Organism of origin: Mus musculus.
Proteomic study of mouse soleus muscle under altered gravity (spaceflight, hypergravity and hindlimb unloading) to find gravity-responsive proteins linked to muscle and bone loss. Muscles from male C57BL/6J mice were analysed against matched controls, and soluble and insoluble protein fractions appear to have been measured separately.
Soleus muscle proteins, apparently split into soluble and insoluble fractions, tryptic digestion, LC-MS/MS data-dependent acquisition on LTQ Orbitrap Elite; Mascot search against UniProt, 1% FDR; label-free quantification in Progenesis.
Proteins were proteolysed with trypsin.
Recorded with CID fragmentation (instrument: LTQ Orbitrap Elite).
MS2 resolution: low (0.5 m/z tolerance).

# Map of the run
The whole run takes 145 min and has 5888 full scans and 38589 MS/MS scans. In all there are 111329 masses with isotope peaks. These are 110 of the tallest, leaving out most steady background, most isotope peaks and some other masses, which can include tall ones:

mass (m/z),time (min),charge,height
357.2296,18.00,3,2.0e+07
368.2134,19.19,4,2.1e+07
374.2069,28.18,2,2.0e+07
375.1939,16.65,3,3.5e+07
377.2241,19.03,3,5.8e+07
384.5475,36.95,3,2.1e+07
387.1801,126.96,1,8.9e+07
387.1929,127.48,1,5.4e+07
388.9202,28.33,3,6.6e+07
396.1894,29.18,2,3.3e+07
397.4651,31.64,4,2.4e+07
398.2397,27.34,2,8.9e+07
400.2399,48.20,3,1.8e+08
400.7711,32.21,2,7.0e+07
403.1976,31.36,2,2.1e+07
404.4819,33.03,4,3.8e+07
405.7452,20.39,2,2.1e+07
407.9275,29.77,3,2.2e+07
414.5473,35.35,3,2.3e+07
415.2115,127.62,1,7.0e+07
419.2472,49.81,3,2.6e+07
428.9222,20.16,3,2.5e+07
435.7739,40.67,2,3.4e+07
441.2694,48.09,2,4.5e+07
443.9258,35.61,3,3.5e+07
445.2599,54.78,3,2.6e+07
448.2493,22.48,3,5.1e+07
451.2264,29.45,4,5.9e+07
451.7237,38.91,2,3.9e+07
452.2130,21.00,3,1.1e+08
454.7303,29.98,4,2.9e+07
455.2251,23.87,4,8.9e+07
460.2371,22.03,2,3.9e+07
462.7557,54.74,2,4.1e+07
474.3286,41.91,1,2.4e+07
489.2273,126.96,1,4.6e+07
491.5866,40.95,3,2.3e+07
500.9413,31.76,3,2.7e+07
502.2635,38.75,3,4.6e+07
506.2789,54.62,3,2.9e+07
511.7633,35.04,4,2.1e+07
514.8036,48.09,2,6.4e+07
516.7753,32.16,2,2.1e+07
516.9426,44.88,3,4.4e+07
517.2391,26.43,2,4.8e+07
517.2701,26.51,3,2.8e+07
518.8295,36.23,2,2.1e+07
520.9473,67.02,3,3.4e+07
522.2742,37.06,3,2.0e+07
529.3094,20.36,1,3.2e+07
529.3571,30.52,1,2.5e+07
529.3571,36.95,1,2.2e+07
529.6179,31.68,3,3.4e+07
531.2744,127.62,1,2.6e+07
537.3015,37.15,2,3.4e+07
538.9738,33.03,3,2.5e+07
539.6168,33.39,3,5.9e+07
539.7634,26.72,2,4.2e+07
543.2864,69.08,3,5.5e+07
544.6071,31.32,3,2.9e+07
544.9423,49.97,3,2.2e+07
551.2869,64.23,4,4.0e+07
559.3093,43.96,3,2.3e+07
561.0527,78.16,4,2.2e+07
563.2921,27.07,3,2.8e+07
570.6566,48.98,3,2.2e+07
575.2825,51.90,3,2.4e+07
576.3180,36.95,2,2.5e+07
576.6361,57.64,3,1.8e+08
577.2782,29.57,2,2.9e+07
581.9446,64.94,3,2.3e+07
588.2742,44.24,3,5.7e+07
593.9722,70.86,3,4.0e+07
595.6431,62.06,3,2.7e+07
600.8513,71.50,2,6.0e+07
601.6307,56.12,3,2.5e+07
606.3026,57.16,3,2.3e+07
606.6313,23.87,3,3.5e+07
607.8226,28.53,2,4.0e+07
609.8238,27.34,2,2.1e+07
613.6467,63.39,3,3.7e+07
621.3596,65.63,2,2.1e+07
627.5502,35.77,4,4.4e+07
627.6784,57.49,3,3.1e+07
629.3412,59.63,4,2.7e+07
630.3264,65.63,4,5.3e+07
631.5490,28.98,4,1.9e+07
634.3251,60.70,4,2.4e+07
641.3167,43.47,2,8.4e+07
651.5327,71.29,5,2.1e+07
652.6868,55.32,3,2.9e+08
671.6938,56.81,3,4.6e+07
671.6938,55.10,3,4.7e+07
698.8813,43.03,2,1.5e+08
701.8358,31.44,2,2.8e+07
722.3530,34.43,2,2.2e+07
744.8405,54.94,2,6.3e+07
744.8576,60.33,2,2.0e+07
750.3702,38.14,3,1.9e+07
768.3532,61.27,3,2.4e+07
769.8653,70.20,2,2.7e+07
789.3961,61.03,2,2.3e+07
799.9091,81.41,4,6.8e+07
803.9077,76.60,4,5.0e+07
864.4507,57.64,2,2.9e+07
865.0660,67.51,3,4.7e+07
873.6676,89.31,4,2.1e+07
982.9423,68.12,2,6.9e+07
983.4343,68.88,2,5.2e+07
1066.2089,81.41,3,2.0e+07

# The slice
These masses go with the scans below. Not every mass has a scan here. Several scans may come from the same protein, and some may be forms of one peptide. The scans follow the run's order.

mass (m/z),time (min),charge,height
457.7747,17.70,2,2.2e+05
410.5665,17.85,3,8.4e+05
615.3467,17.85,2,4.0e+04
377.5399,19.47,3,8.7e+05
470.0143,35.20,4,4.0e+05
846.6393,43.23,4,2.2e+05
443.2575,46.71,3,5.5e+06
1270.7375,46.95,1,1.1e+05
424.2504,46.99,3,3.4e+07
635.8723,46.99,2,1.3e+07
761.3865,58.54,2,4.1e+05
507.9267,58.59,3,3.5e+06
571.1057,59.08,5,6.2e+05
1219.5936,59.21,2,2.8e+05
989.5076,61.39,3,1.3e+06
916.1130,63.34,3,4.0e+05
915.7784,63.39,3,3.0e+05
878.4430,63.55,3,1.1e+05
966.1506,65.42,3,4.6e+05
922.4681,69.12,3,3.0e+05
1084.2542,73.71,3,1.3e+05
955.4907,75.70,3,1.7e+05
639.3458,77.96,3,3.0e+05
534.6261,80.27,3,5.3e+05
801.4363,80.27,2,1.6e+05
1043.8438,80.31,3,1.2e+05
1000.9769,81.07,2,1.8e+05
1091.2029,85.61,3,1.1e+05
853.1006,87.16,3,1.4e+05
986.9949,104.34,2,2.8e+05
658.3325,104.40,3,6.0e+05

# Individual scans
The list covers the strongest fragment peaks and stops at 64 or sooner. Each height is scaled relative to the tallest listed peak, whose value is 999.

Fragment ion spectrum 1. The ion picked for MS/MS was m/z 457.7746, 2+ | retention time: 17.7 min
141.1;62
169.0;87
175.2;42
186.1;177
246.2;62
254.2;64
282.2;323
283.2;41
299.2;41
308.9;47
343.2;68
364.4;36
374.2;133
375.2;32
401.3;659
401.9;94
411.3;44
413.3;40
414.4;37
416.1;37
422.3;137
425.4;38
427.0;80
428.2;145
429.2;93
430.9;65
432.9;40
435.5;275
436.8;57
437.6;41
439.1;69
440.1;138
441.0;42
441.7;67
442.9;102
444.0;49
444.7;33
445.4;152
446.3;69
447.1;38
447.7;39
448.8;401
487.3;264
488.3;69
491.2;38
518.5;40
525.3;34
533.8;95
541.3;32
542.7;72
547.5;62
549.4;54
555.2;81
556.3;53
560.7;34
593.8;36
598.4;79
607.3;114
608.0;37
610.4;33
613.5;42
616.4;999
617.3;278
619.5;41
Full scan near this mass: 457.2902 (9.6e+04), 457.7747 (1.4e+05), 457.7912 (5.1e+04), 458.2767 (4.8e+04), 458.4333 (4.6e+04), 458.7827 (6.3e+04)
Peptide candidates:
  IK(cam)ELQAR (uncertain, 45%)
  LK(cam)ELQAR (uncertain, 45%)
Labelled peaks (first sequence): 175.2: y1, 246.2: y2, 282.2: b2-NH3, 299.2: b2, 374.2: y3, 375.2: y3+i, 401.3: y6²⁺, 411.3: b3-NH3, 428.2: b3, 448.8: prec-H2O²⁺, 487.3: y4, 488.3: y4+i, 541.3: b4, 598.4: y5-H2O, 616.4: y5, 617.3: y5+i

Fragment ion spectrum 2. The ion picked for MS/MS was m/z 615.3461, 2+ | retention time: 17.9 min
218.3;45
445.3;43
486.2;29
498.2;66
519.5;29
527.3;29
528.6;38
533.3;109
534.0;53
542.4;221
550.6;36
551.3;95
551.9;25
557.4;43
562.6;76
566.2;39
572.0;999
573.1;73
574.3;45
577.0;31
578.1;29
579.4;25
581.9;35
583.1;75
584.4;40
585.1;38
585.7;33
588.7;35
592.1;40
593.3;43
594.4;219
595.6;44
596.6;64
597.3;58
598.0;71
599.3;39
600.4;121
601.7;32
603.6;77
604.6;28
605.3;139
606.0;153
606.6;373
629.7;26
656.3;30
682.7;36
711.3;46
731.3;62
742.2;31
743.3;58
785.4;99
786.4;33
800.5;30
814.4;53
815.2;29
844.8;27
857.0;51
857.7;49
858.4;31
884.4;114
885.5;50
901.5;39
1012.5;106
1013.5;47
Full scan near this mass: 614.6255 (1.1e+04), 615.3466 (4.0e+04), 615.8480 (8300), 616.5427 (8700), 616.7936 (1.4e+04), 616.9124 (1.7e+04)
Peptide candidates:
  RQLEEEVKAK (secure, 98%)
Labelled peaks: 218.3: y2, 445.3: y4, 527.3: b4, 533.3: b9-H2O²⁺, 542.4: b9²⁺, 606.6: prec-H2O²⁺, 656.3: b5, 785.4: b6, 786.4: b6+i, 814.4: y7-H2O, 815.2: y7-H2O+i, 884.4: b7, 885.5: b7+i, 1012.5: b8, 1013.5: b8+i

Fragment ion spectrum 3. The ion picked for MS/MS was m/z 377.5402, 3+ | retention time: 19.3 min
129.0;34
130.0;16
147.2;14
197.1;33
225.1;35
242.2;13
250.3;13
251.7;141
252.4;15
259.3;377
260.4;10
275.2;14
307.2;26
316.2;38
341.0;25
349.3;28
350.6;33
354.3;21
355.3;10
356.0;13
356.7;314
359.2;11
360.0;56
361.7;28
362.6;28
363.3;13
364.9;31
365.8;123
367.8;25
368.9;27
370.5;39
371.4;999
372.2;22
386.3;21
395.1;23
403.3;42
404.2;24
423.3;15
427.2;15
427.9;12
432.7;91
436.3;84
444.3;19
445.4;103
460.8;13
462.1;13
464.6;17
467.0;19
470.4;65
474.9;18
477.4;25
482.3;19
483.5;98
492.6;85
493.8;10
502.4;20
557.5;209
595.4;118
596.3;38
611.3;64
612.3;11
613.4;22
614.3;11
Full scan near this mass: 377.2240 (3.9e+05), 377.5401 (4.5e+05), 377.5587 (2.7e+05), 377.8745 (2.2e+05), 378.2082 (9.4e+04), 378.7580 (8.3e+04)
Peptide candidates:
  QLEEEVK(cam)AK (uncertain, 60%)
  QLEEEVKAK(cam) (outside chance, 5%)
Labelled peaks (first sequence): 225.1: b2-NH3, 251.7: y4²⁺, 316.2: y5²⁺, 386.3: y3-NH3, 403.3: y3, 436.3: y7-H2O²⁺, 445.4: y7²⁺

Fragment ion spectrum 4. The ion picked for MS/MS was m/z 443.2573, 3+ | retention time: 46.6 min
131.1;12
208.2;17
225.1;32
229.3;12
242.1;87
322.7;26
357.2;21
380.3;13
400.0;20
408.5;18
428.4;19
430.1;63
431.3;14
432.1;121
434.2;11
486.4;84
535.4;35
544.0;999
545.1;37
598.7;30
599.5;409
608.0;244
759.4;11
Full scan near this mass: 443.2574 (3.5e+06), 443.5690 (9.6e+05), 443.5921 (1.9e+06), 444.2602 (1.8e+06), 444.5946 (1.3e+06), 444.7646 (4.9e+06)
Peptide candidates:
  LQDLVDK(cam)LQAK (uncertain, 60%)
  LQDLVDKLQAK(cam) (outside chance, 5%)
Labelled peaks (first sequence): 225.1: b2-NH3, 242.1: b2, 322.7: y5²⁺, 357.2: b3, 430.1: y7²⁺, 486.4: y8²⁺, 544.0: y9²⁺, 598.7: y10-H2O²⁺, 608.0: y10²⁺, 759.4: y6

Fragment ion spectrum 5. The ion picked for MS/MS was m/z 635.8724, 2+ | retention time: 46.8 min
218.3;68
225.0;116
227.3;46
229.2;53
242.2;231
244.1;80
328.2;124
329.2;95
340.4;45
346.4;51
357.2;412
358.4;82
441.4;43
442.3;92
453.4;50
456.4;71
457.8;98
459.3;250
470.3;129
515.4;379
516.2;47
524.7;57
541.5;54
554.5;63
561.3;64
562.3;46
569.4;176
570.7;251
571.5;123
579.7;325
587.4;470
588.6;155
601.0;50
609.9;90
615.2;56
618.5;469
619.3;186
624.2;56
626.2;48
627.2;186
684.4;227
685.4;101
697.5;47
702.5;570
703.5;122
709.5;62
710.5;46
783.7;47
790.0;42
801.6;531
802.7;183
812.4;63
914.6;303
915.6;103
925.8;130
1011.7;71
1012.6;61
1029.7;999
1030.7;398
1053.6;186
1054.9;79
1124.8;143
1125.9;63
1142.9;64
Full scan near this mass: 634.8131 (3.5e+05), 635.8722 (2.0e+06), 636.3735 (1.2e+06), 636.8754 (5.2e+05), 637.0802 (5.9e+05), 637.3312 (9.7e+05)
Peptide candidates:
  LQDLVDKLQAK (secure, 99%)
Labelled peaks: 218.3: y2, 225.0: b2-NH3, 242.2: b2, 328.2: y3-H2O, 357.2: b3, 441.4: y4-H2O, 442.3: a4 or y4-NH3, 453.4: b4-NH3, 457.8: y8²⁺, 459.3: y4, 470.3: b4, 515.4: y9²⁺, 541.5: a5, 569.4: b5, 579.7: y10²⁺, 587.4: y5, 588.6: y5+i, 627.2: prec-H2O²⁺, 684.4: b6, 702.5: y6, 703.5: y6+i, 801.6: y7, 802.7: y7+i, 812.4: b7, 914.6: y8, 915.6: y8+i, 1011.7: y9-H2O, 1029.7: y9, 1030.7: y9+i, 1053.6: b9, 1124.8: b10, 1125.9: b10+i

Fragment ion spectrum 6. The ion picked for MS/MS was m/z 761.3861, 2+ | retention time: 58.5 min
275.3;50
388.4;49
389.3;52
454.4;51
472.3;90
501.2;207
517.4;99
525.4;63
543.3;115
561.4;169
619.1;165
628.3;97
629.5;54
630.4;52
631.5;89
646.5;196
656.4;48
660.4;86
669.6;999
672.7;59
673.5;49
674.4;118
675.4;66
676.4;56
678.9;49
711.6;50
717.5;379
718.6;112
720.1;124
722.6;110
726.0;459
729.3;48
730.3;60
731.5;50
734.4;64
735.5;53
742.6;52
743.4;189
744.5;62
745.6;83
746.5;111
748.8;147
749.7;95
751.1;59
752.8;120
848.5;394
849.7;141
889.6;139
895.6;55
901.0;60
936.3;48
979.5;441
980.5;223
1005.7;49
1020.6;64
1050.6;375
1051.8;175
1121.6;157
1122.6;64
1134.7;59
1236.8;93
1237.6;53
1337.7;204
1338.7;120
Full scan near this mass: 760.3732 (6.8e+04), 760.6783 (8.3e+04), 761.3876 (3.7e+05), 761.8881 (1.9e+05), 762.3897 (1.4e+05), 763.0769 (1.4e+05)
Peptide candidates:
  AITDAAMMAEELKK (secure, 99%)
Labelled peaks: 275.3: y2, 388.4: y3, 454.4: b5-H2O, 472.3: b5, 517.4: y4, 525.4: b6-H2O, 543.3: b6, 561.4: y10²⁺, 619.1: y11²⁺, 629.5: y5-NH3, 646.5: y5, 656.4: b7-H2O, 660.4: y12-H2O²⁺, 669.6: y12²⁺, 674.4: b7, 675.4: b7+i, 717.5: y6, 718.6: y6+i, 726.0: y13²⁺, 752.8: prec-H2O²⁺, 848.5: y7, 849.7: y7+i, 979.5: y8, 980.5: y8+i, 1050.6: y9, 1051.8: y9+i, 1121.6: y10, 1122.6: y10+i, 1236.8: y11, 1237.6: y11+i, 1337.7: y12, 1338.7: y12+i

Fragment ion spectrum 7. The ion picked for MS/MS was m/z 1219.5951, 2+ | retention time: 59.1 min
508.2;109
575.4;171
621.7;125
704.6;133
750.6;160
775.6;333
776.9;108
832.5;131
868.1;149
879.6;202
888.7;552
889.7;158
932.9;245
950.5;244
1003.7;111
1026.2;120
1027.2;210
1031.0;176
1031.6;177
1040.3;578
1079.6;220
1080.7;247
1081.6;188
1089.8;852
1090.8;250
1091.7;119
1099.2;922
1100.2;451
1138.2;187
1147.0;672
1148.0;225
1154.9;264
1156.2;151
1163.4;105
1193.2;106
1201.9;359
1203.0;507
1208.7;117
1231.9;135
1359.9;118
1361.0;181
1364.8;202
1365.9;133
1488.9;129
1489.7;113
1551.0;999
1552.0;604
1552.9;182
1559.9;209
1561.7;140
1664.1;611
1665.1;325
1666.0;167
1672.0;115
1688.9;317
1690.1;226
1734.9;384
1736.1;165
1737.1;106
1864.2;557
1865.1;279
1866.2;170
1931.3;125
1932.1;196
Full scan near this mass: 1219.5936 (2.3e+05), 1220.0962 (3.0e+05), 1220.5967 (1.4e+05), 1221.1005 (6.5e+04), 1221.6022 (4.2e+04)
Peptide candidates:
  IQHELEEAEERADIAESQVNK (uncertain, 50%)
  LQHELEEAEERADIAESQVNK (uncertain, 50%)
Labelled peaks (first sequence): 508.2: b4, 575.4: y5, 621.7: b5, 704.6: y6, 750.6: b6, 775.6: y7, 832.5: b14²⁺, 868.1: b15²⁺, 879.6: b7, 888.7: y8, 889.7: y8+i, 950.5: b8, 1003.7: y9, 1031.0: y18²⁺, 1040.3: b18²⁺, 1079.6: b9, 1089.8: b19²⁺, 1099.2: y19²⁺, 1147.0: b20²⁺, 1163.4: y20²⁺, 1208.7: b10, 1359.9: y12, 1364.8: b11, 1365.9: b11+i, 1488.9: y13, 1489.7: y13+i, 1551.0: b13, 1552.0: b13+i, 1559.9: y14, 1664.1: b14, 1665.1: b14+i, 1672.0: y15-NH3, 1688.9: y15, 1690.1: y15+i, 1734.9: b15, 1864.2: b16, 1865.1: b16+i, 1931.3: y17

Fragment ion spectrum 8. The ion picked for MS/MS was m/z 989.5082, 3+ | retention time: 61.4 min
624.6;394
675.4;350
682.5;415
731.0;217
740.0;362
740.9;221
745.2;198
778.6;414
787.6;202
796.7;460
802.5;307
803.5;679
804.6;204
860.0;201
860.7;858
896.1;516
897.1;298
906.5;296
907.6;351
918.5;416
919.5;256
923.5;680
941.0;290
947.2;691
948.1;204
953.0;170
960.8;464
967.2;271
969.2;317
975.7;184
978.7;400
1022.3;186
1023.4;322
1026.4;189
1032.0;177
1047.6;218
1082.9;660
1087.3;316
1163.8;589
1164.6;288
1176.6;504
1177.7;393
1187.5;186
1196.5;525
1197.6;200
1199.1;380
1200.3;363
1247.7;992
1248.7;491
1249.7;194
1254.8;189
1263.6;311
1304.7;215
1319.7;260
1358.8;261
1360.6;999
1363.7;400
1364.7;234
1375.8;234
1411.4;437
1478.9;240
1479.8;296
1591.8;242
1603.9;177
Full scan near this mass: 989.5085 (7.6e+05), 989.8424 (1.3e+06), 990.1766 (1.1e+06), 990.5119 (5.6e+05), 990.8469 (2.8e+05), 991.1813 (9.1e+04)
Peptide candidates:
  KALQEAHQQTLDDLQAEEDKVNTLTK (secure, 99%)
Labelled peaks: 675.4: y6, 682.5: b12²⁺, 740.0: b13²⁺, 745.2: y13²⁺, 787.6: b14-H2O²⁺, 796.7: b14²⁺, 802.5: y14²⁺, 803.5: y7, 804.6: y7+i, 860.0: y15²⁺, 860.7: b15²⁺, 896.1: b16²⁺, 906.5: b8, 918.5: y8, 919.5: y8+i, 923.5: y24³⁺, 941.0: b25³⁺ or y25-H2O³⁺, 947.2: y25³⁺, 960.8: b17²⁺, 967.2: y17²⁺, 1047.6: y9, 1082.9: b19²⁺, 1163.8: y20²⁺, 1176.6: y10, 1177.7: y10+i, 1196.5: b21²⁺, 1199.1: y21²⁺, 1247.7: y11, 1254.8: y22-H2O²⁺, 1263.6: y22²⁺, 1360.6: b24²⁺, 1363.7: b12, 1364.7: b12+i, 1375.8: y12, 1591.8: b14, 1603.9: y14

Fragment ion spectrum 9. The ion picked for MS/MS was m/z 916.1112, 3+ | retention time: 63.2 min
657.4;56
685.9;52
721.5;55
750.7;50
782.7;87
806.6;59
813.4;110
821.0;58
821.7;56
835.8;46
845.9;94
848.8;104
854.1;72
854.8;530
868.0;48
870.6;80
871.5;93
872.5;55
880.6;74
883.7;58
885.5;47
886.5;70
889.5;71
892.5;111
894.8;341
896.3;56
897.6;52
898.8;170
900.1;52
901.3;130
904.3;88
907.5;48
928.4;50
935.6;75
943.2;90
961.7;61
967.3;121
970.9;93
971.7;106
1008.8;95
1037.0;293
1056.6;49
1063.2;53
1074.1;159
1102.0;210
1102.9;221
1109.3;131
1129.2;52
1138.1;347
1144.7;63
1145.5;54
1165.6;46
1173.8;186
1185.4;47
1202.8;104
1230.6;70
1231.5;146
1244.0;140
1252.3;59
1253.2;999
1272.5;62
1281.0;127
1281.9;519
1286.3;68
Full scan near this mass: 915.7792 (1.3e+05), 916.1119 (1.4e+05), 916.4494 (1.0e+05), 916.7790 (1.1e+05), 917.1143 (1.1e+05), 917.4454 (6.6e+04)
Peptide candidates:
  AITDAAMMAEELK(cm)KEQDTSAHLER (outside chance, 20%)
  AITDAAMMAEELKK(cm)EQDTSAHLER (outside chance, 20%)
Labelled peaks (first sequence): 813.4: y7, 845.9: b15²⁺, 854.8: y22³⁺, 871.5: y14²⁺, 892.5: y23³⁺, 928.4: y8, 971.7: y16²⁺, 1037.0: y17²⁺, 1056.6: y9, 1102.9: y18²⁺, 1138.1: y19²⁺, 1173.8: y20²⁺, 1231.5: y21²⁺, 1281.9: y22²⁺

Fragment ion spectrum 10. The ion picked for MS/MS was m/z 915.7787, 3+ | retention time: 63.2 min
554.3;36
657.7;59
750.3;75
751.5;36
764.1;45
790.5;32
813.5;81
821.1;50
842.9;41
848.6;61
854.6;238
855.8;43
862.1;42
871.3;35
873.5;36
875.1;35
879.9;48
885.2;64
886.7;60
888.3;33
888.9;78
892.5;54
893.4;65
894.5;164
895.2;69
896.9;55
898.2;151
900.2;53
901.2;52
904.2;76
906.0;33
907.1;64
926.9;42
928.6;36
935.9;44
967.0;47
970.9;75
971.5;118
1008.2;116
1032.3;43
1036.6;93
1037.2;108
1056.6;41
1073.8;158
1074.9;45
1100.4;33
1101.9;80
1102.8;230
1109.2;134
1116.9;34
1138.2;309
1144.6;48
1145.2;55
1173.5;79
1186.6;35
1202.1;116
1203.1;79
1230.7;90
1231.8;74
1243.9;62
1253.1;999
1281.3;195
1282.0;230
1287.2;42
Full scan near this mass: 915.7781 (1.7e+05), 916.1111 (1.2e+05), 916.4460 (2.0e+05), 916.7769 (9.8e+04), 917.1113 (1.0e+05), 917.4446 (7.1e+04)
Peptide candidates:
  (cam)-AITDAAMMAEELKKEQDTSAHLER (uncertain, 40%)
  AITD(cam)AAMMAEELKKEQDTSAHLER (outside chance, 15%)
  AITDAAMMAEELK(cam)KEQDTSAHLER (outside chance, 10%)
  AITDAAMMAEELKK(cam)EQDTSAHLER (outside chance, 10%)
Labelled peaks (first sequence): 554.3: y4, 813.5: y7, 898.2: y15-H2O²⁺, 907.1: y15²⁺, 928.6: y8, 967.0: b17²⁺, 1008.2: y17²⁺, 1056.6: y9, 1073.8: y18²⁺, 1109.2: y19²⁺, 1144.6: y20²⁺, 1202.1: y21²⁺, 1253.1: y22²⁺

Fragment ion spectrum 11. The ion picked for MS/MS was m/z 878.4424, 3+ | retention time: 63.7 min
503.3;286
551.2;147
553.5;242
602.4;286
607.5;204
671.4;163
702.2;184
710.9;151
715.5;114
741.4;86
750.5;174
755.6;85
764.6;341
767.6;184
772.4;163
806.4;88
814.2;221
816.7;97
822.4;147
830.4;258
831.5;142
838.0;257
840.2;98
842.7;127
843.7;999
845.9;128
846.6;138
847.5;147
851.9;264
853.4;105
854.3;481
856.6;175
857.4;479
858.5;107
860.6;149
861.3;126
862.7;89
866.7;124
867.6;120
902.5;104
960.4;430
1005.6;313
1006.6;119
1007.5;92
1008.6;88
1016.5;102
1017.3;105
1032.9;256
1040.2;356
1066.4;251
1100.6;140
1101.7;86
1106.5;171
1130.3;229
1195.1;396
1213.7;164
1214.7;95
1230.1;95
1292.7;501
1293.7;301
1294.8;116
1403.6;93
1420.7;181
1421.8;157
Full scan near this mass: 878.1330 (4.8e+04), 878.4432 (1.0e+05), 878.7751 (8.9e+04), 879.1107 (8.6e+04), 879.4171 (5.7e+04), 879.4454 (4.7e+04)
Peptide candidates:
  (cam)-KKLETDISQIQGEM(ox)EDIVQEAR (uncertain, 40%)
  KK(cam)LETDISQIQGEM(ox)EDIVQEAR (outside chance, 20%)
  K(cam)KLETDISQIQGEM(ox)EDIVQEAR (outside chance, 20%)
  KKLETD(cam)ISQIQGEM(ox)EDIVQEAR (outside chance, 10%)
Labelled peaks (first sequence): 503.3: y4, 602.4: y5, 607.5: b10²⁺, 671.4: b11²⁺, 710.9: y12²⁺, 715.5: y6, 764.6: b13²⁺, 767.6: y13²⁺, 772.4: b6, 830.4: y7, 838.0: b14²⁺, 902.5: b15²⁺, 960.4: b16²⁺, 1016.5: b17²⁺, 1066.4: b18²⁺, 1100.6: b9, 1101.7: b9+i, 1106.5: y9, 1130.3: b19²⁺, 1213.7: b10, 1214.7: b10+i, 1230.1: b21²⁺, 1292.7: y11, 1293.7: y11+i, 1420.7: y12, 1421.8: y12+i

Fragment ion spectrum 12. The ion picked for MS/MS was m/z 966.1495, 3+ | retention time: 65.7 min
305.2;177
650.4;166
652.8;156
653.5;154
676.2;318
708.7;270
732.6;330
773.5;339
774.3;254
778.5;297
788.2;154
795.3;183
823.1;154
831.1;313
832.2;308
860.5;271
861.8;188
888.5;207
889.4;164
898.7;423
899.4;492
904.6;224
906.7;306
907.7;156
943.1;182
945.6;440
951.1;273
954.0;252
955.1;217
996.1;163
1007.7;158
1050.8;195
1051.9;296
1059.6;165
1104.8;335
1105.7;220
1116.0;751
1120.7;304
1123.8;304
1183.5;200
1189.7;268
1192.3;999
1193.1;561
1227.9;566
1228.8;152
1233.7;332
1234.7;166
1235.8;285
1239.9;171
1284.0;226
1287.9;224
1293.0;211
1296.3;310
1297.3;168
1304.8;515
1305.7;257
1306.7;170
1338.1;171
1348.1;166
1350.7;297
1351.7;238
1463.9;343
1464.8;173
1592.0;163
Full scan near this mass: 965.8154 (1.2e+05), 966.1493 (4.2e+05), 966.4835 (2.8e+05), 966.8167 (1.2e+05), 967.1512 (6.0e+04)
Peptide candidates: not identified

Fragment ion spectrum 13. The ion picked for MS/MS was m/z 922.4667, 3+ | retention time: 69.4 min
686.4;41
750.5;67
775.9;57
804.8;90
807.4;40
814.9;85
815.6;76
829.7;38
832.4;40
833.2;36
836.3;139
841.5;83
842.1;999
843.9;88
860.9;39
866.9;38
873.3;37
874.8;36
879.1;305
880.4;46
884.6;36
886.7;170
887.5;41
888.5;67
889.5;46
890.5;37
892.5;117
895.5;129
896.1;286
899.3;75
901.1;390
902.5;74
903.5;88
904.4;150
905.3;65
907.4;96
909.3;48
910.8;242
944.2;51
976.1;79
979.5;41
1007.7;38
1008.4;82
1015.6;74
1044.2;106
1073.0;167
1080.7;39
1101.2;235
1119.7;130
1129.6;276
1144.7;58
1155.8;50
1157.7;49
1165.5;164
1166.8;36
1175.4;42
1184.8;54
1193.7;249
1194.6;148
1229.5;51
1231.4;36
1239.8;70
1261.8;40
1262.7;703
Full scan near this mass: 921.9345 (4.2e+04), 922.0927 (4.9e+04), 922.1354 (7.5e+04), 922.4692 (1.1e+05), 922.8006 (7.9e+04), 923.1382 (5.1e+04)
Peptide candidates:
  IQHELEEAEERADIAESQVNK(cm)LR (outside chance, 35%)
  LQHELEEAEERADIAESQVNK(cm)LR (outside chance, 35%)
Labelled peaks (first sequence): 815.6: y6, 842.1: y21³⁺, 843.9: y14²⁺, 902.5: y7, 944.2: y16²⁺, 1008.4: y17²⁺, 1073.0: y18²⁺, 1129.6: y19²⁺, 1262.7: y21²⁺

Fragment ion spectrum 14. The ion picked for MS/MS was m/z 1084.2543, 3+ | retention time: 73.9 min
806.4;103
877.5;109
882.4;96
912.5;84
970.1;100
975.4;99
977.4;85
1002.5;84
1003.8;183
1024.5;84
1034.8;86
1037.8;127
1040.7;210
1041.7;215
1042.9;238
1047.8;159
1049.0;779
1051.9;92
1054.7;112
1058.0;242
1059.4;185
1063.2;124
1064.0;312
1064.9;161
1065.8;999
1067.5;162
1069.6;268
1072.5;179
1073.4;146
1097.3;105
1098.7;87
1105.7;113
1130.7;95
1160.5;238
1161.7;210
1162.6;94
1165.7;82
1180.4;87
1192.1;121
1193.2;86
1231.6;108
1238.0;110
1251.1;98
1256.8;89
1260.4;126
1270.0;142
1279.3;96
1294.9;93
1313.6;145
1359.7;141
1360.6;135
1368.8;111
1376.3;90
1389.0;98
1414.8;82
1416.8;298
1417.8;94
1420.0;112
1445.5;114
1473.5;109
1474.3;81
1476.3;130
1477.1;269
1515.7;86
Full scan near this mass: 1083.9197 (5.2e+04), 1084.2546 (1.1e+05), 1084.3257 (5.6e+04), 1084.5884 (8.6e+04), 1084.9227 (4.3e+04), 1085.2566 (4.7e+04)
Peptide candidates: no peptide assigned

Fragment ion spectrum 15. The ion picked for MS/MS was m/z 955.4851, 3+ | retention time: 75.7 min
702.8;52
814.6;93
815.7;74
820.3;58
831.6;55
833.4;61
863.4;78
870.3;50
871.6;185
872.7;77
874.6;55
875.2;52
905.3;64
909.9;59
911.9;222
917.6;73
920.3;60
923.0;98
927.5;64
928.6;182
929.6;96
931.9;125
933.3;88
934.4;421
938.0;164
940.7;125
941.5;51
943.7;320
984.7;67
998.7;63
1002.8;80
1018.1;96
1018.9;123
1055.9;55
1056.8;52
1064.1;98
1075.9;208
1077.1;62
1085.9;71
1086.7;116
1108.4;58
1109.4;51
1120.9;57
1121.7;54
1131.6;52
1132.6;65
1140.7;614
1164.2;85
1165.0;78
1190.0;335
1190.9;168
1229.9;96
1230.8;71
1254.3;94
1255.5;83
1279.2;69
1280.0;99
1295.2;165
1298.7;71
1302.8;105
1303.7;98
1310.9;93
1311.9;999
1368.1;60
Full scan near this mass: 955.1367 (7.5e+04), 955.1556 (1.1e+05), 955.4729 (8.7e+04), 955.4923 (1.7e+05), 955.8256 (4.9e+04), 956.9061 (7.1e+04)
Peptide candidates:
  EFEMSNLQSK(cm)IEDEQAIGIQLQKK (outside chance, 30%)
  EFEMSNLQSKIEDEQAIGIQLQK(cm)K (outside chance, 5%)
Labelled peaks (first sequence): 814.6: y7, 833.4: b7-H2O, 927.5: y8, 934.4: b15²⁺, 943.7: y16²⁺, 998.7: y9, 1064.1: y18²⁺

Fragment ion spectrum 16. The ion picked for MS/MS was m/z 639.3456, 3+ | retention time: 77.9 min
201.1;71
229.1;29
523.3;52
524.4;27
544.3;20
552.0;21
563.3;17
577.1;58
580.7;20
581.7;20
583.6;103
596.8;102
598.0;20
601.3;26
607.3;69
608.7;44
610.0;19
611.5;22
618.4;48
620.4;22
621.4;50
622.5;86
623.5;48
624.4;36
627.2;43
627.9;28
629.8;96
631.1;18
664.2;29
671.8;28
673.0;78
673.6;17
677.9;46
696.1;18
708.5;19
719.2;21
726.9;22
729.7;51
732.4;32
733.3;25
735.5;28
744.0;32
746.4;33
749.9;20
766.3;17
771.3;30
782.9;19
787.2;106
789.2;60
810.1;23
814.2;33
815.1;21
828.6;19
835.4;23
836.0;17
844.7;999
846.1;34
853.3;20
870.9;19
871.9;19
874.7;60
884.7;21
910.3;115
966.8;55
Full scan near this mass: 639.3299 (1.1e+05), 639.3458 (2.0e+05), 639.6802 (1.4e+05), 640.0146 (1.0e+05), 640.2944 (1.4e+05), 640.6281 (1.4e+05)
Peptide candidates: no confident match

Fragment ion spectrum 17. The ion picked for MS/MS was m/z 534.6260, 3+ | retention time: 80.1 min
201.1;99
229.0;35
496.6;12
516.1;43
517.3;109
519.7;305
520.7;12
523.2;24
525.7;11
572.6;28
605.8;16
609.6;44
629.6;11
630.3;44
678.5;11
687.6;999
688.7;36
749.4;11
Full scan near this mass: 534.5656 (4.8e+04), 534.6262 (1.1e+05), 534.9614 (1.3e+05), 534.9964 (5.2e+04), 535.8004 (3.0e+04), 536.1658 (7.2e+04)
Peptide candidates:
  DIDDLELTLAKVEK (probable, 90%)
Labelled peaks: 201.1: a2, 229.0: b2, 516.1: y9²⁺, 630.3: y11²⁺, 687.6: y6, 688.7: y6+i

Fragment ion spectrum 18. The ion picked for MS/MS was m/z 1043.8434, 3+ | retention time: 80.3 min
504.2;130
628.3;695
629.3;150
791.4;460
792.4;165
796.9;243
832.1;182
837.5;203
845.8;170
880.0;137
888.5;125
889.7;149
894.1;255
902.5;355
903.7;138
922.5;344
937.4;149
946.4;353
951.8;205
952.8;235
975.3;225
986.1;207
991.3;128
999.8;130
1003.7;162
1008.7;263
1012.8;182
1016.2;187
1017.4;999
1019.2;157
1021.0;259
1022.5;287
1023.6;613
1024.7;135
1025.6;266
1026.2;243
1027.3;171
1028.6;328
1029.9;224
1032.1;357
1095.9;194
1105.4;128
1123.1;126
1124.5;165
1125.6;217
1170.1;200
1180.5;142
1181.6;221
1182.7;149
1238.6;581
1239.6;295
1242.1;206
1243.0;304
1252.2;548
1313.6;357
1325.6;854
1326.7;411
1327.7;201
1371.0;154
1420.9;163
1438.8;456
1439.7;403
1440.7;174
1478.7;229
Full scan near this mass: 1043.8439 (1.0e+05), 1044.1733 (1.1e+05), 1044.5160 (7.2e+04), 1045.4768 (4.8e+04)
Peptide candidates:
  C(cam)DIDIR(cit)KDLYANNVLSGGTTMYPGIADR (uncertain, 40%)
  C(cam)DIDIRKDLYAN(deam)NVLSGGTTMYPGIADR (outside chance, 30%)
  C(cam)DIDIRKDLYANN(deam)VLSGGTTMYPGIADR (outside chance, 15%)
  C(cam)DIDIRKDLYANNVLSGGTTMYPGIADR with an M+1 precursor (outside chance, 5%)
Labelled peaks (first sequence): 504.2: b4, 628.3: y6, 629.3: y6+i, 791.4: y7, 792.4: y7+i, 796.9: b13²⁺, 837.5: b14-H2O²⁺, 894.1: b15-H2O²⁺, 902.5: b7, 903.7: b7+i, 922.5: y8, 946.4: b16²⁺, 975.3: b17²⁺, 986.1: b27³⁺, 1003.7: b18²⁺, 1023.6: y9, 1024.7: y9+i, 1124.5: y10, 1181.6: y11, 1182.7: y11+i, 1238.6: y12, 1239.6: y12+i, 1313.6: y24²⁺, 1325.6: y13, 1326.7: y13+i, 1420.9: b26²⁺, 1438.8: y14, 1439.7: y14+i, 1478.7: b12 or b27²⁺

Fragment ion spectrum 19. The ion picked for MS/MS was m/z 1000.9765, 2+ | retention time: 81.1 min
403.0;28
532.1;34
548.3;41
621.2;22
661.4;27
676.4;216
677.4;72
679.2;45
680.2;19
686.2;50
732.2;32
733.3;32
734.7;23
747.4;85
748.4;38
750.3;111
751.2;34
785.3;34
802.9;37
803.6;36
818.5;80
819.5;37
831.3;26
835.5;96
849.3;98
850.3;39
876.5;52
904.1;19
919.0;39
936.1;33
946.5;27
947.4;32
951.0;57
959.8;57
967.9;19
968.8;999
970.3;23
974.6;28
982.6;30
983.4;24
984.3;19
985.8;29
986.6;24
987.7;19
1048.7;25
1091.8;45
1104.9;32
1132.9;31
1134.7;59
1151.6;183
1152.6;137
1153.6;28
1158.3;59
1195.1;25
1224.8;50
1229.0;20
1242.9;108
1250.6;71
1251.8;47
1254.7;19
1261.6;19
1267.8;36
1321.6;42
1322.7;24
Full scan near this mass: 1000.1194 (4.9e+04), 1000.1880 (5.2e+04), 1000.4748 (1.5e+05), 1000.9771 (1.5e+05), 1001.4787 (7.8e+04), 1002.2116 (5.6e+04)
Peptide candidates:
  (carb)-SSDAEM(ox)AVFGEAAPYLRK (probable, 85%)
Labelled peaks: 661.4: y12²⁺, 676.4: y5, 677.4: y5+i, 747.4: y6, 748.4: y6+i, 751.2: b7, 818.5: y7, 819.5: y7+i, 947.4: y8, 1151.6: y10, 1152.6: y10+i, 1250.6: y11, 1251.8: y11+i, 1321.6: y12, 1322.7: y12+i

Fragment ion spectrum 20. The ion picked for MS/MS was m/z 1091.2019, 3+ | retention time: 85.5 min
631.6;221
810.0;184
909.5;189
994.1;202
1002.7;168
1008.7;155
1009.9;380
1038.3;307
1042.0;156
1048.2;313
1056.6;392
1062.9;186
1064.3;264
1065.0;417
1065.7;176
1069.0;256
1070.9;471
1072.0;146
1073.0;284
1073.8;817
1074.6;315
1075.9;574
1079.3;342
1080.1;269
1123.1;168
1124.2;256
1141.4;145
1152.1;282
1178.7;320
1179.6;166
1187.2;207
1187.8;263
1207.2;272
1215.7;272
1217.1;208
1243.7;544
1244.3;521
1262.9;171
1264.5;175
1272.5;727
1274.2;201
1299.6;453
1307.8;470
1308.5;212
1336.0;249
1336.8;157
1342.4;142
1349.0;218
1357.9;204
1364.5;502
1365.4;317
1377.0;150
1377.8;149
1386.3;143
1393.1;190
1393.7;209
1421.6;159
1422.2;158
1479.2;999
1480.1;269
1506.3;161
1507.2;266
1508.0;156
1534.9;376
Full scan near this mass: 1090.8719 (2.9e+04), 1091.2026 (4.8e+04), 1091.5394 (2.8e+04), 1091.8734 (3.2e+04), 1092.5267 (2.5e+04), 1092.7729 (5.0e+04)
Peptide candidates:
  EK(cm)NDLQLQVQAEAEGLADAEERC(cam)DQLIK (favoured, 65%)
Labelled peaks: 631.6: y10²⁺, 909.5: y16²⁺, 1009.9: y18²⁺, 1042.0: b19²⁺, 1073.8: y19²⁺, 1123.1: y20²⁺, 1187.2: y21²⁺, 1243.7: y22²⁺, 1307.8: y23²⁺, 1364.5: y24²⁺, 1386.3: b24²⁺, 1421.6: y25²⁺, 1479.2: y26²⁺, 1507.2: b26²⁺

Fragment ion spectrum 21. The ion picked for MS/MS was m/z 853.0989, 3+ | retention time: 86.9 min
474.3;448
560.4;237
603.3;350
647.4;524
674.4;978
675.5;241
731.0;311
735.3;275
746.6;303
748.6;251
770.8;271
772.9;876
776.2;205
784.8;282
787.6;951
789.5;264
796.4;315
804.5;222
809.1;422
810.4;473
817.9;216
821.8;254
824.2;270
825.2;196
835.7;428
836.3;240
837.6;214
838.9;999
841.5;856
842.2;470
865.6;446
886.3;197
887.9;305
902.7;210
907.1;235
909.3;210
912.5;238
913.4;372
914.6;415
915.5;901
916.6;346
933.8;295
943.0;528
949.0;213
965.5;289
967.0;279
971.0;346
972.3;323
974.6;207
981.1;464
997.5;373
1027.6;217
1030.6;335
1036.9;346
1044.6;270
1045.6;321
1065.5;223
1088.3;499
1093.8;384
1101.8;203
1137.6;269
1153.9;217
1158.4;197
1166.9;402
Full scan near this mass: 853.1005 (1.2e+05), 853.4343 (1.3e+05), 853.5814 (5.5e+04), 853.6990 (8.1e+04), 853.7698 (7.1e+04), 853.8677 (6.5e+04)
Peptide candidates:
  ENKNLQQEISDLTEQIAEGGK(cam)R (outside chance, 35%)
Labelled peaks: 474.3: y4, 603.3: y5, 674.4: y6, 675.5: y6+i, 731.0: y13²⁺, 787.6: y14²⁺, 810.4: y21³⁺, 821.8: b14²⁺, 907.1: y16-H2O²⁺, 915.5: y8, 916.6: y8+i, 1027.6: y18-H2O²⁺ or y9-NH3, 1036.9: y18²⁺, 1044.6: y9, 1093.8: y19²⁺

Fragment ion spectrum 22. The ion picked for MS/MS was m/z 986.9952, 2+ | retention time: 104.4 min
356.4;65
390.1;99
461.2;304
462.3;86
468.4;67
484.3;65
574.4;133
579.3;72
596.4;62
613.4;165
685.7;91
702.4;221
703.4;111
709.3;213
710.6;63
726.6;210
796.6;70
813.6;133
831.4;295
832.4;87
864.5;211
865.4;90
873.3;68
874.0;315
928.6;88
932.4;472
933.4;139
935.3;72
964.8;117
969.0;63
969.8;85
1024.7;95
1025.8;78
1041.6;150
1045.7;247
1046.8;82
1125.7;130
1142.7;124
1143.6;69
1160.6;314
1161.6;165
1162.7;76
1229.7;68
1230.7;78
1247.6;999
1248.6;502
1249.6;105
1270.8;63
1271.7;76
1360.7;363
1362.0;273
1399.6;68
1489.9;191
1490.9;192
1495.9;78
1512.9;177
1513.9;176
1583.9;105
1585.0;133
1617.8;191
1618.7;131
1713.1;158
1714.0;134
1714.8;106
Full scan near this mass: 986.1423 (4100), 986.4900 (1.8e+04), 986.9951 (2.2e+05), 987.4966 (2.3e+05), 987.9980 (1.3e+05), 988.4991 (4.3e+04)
Peptide candidates:
  NLQQEISDLTEQIAEGGK (secure, 99%)
Labelled peaks: 356.4: b3, 390.1: y4, 461.2: y5, 462.3: y5+i, 484.3: b4, 574.4: y6, 596.4: b5-NH3, 613.4: b5, 702.4: y7, 703.4: y7+i, 709.3: b6-NH3, 726.6: b6, 796.6: b7-NH3, 813.6: b7, 831.4: y8, 832.4: y8+i, 864.5: y16-H2O²⁺, 873.3: y16²⁺, 928.6: b8, 932.4: y9, 933.4: y9+i, 1041.6: b9, 1045.7: y10, 1046.8: y10+i, 1125.7: b10-NH3, 1142.7: b10, 1160.6: y11, 1161.6: y11+i, 1229.7: y12-H2O, 1230.7: y12-NH3, 1247.6: y12, 1248.6: y12+i, 1271.7: b11, 1360.7: y13, 1399.6: b12, 1489.9: y14, 1490.9: y14+i, 1495.9: b13-NH3, 1512.9: b13, 1513.9: b13+i, 1583.9: b14, 1617.8: y15, 1618.7: y15+i

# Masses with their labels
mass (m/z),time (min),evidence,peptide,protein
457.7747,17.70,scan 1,IK(cam)ELQAR (I or L uncertain),Myh2 (or a close relative)
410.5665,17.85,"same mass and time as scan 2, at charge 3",RQLEEEVKAK,Myh2 (or a close relative)
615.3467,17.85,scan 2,RQLEEEVKAK,Myh2 (or a close relative)
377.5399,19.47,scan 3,QLEEEVK(cam)AK (uncertain),"Myh2 (or a close relative), if the peptide is right"
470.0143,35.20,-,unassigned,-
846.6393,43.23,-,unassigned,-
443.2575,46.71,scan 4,LQDLVDK(cam)LQAK (uncertain),"Myh2 (or a close relative), if the peptide is right"
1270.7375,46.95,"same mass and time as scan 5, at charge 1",LQDLVDKLQAK,Myh2 (or a close relative)
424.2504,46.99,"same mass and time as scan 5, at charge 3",LQDLVDKLQAK,Myh2 (or a close relative)
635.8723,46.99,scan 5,LQDLVDKLQAK,Myh2 (or a close relative)
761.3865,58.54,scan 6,AITDAAMMAEELKK,Myh2 (or a close relative)
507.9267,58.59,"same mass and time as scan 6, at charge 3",AITDAAMMAEELKK,Myh2 (or a close relative)
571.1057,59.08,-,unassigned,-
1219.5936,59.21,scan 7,IQHELEEAEERADIAESQVNK (I or L uncertain),Myh2 (or a close relative)
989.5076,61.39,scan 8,KALQEAHQQTLDDLQAEEDKVNTLTK,Myh2 (or a close relative)
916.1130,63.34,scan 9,AITDAAMMAEELK(cm)KEQDTSAHLER (only a guess),"Myh2 (or a close relative), if the peptide is right"
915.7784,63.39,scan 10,(cam)-AITDAAMMAEELKKEQDTSAHLER (only a guess),"Myh2 (or a close relative), if the peptide is right"
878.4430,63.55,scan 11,(cam)-KKLETDISQIQGEM(ox)EDIVQEAR (site uncertain),Myh2 (or a close relative)
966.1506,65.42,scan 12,unassigned,-
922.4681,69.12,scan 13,IQHELEEAEERADIAESQVNK(cm)LR (only a guess),"Myh2 (or a close relative), if the peptide is right"
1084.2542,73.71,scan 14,unassigned,-
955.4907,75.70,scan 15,EFEMSNLQSK(cm)IEDEQAIGIQLQKK (only a guess),"Myh2, if the peptide is right"
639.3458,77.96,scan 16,unassigned,-
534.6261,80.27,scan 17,DIDDLELTLAKVEK,Myh2 (or a close relative)
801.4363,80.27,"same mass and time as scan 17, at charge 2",DIDDLELTLAKVEK,Myh2 (or a close relative)
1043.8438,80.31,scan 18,C(cam)DIDIR(cit)KDLYANNVLSGGTTMYPGIADR (modification uncertain),Actc1 (or a close relative)
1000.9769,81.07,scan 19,(carb)-SSDAEM(ox)AVFGEAAPYLRK,Myh2 (or a close relative)
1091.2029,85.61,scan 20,EK(cm)NDLQLQVQAEAEGLADAEERC(cam)DQLIK (uncertain),"Myh2, if the peptide is right"
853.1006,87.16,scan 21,ENKNLQQEISDLTEQIAEGGK(cam)R (only a guess),"Myh2 (or a close relative), if the peptide is right"
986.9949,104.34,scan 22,NLQQEISDLTEQIAEGGK,Myh2 (or a close relative)
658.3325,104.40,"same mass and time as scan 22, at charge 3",NLQQEISDLTEQIAEGGK,Myh2 (or a close relative)

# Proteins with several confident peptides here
- Scans 1, 2, 5, 6, 7, 8, 11, 17, 19 and 22: 10 peptides of Myosin-2 (Myh2, G3UW82). These scans cover residues 2-19, 960-973, 1004-1029, 1115-1121, 1324-1333, 1511-1528, 1735-1756, 1765-1778, 1871-1881 and 1906-1926 of its 1942 residues. Each could also come from a close relative. Scans 3, 4, 9, 10, 13, 15, 20 and 21 may belong here too.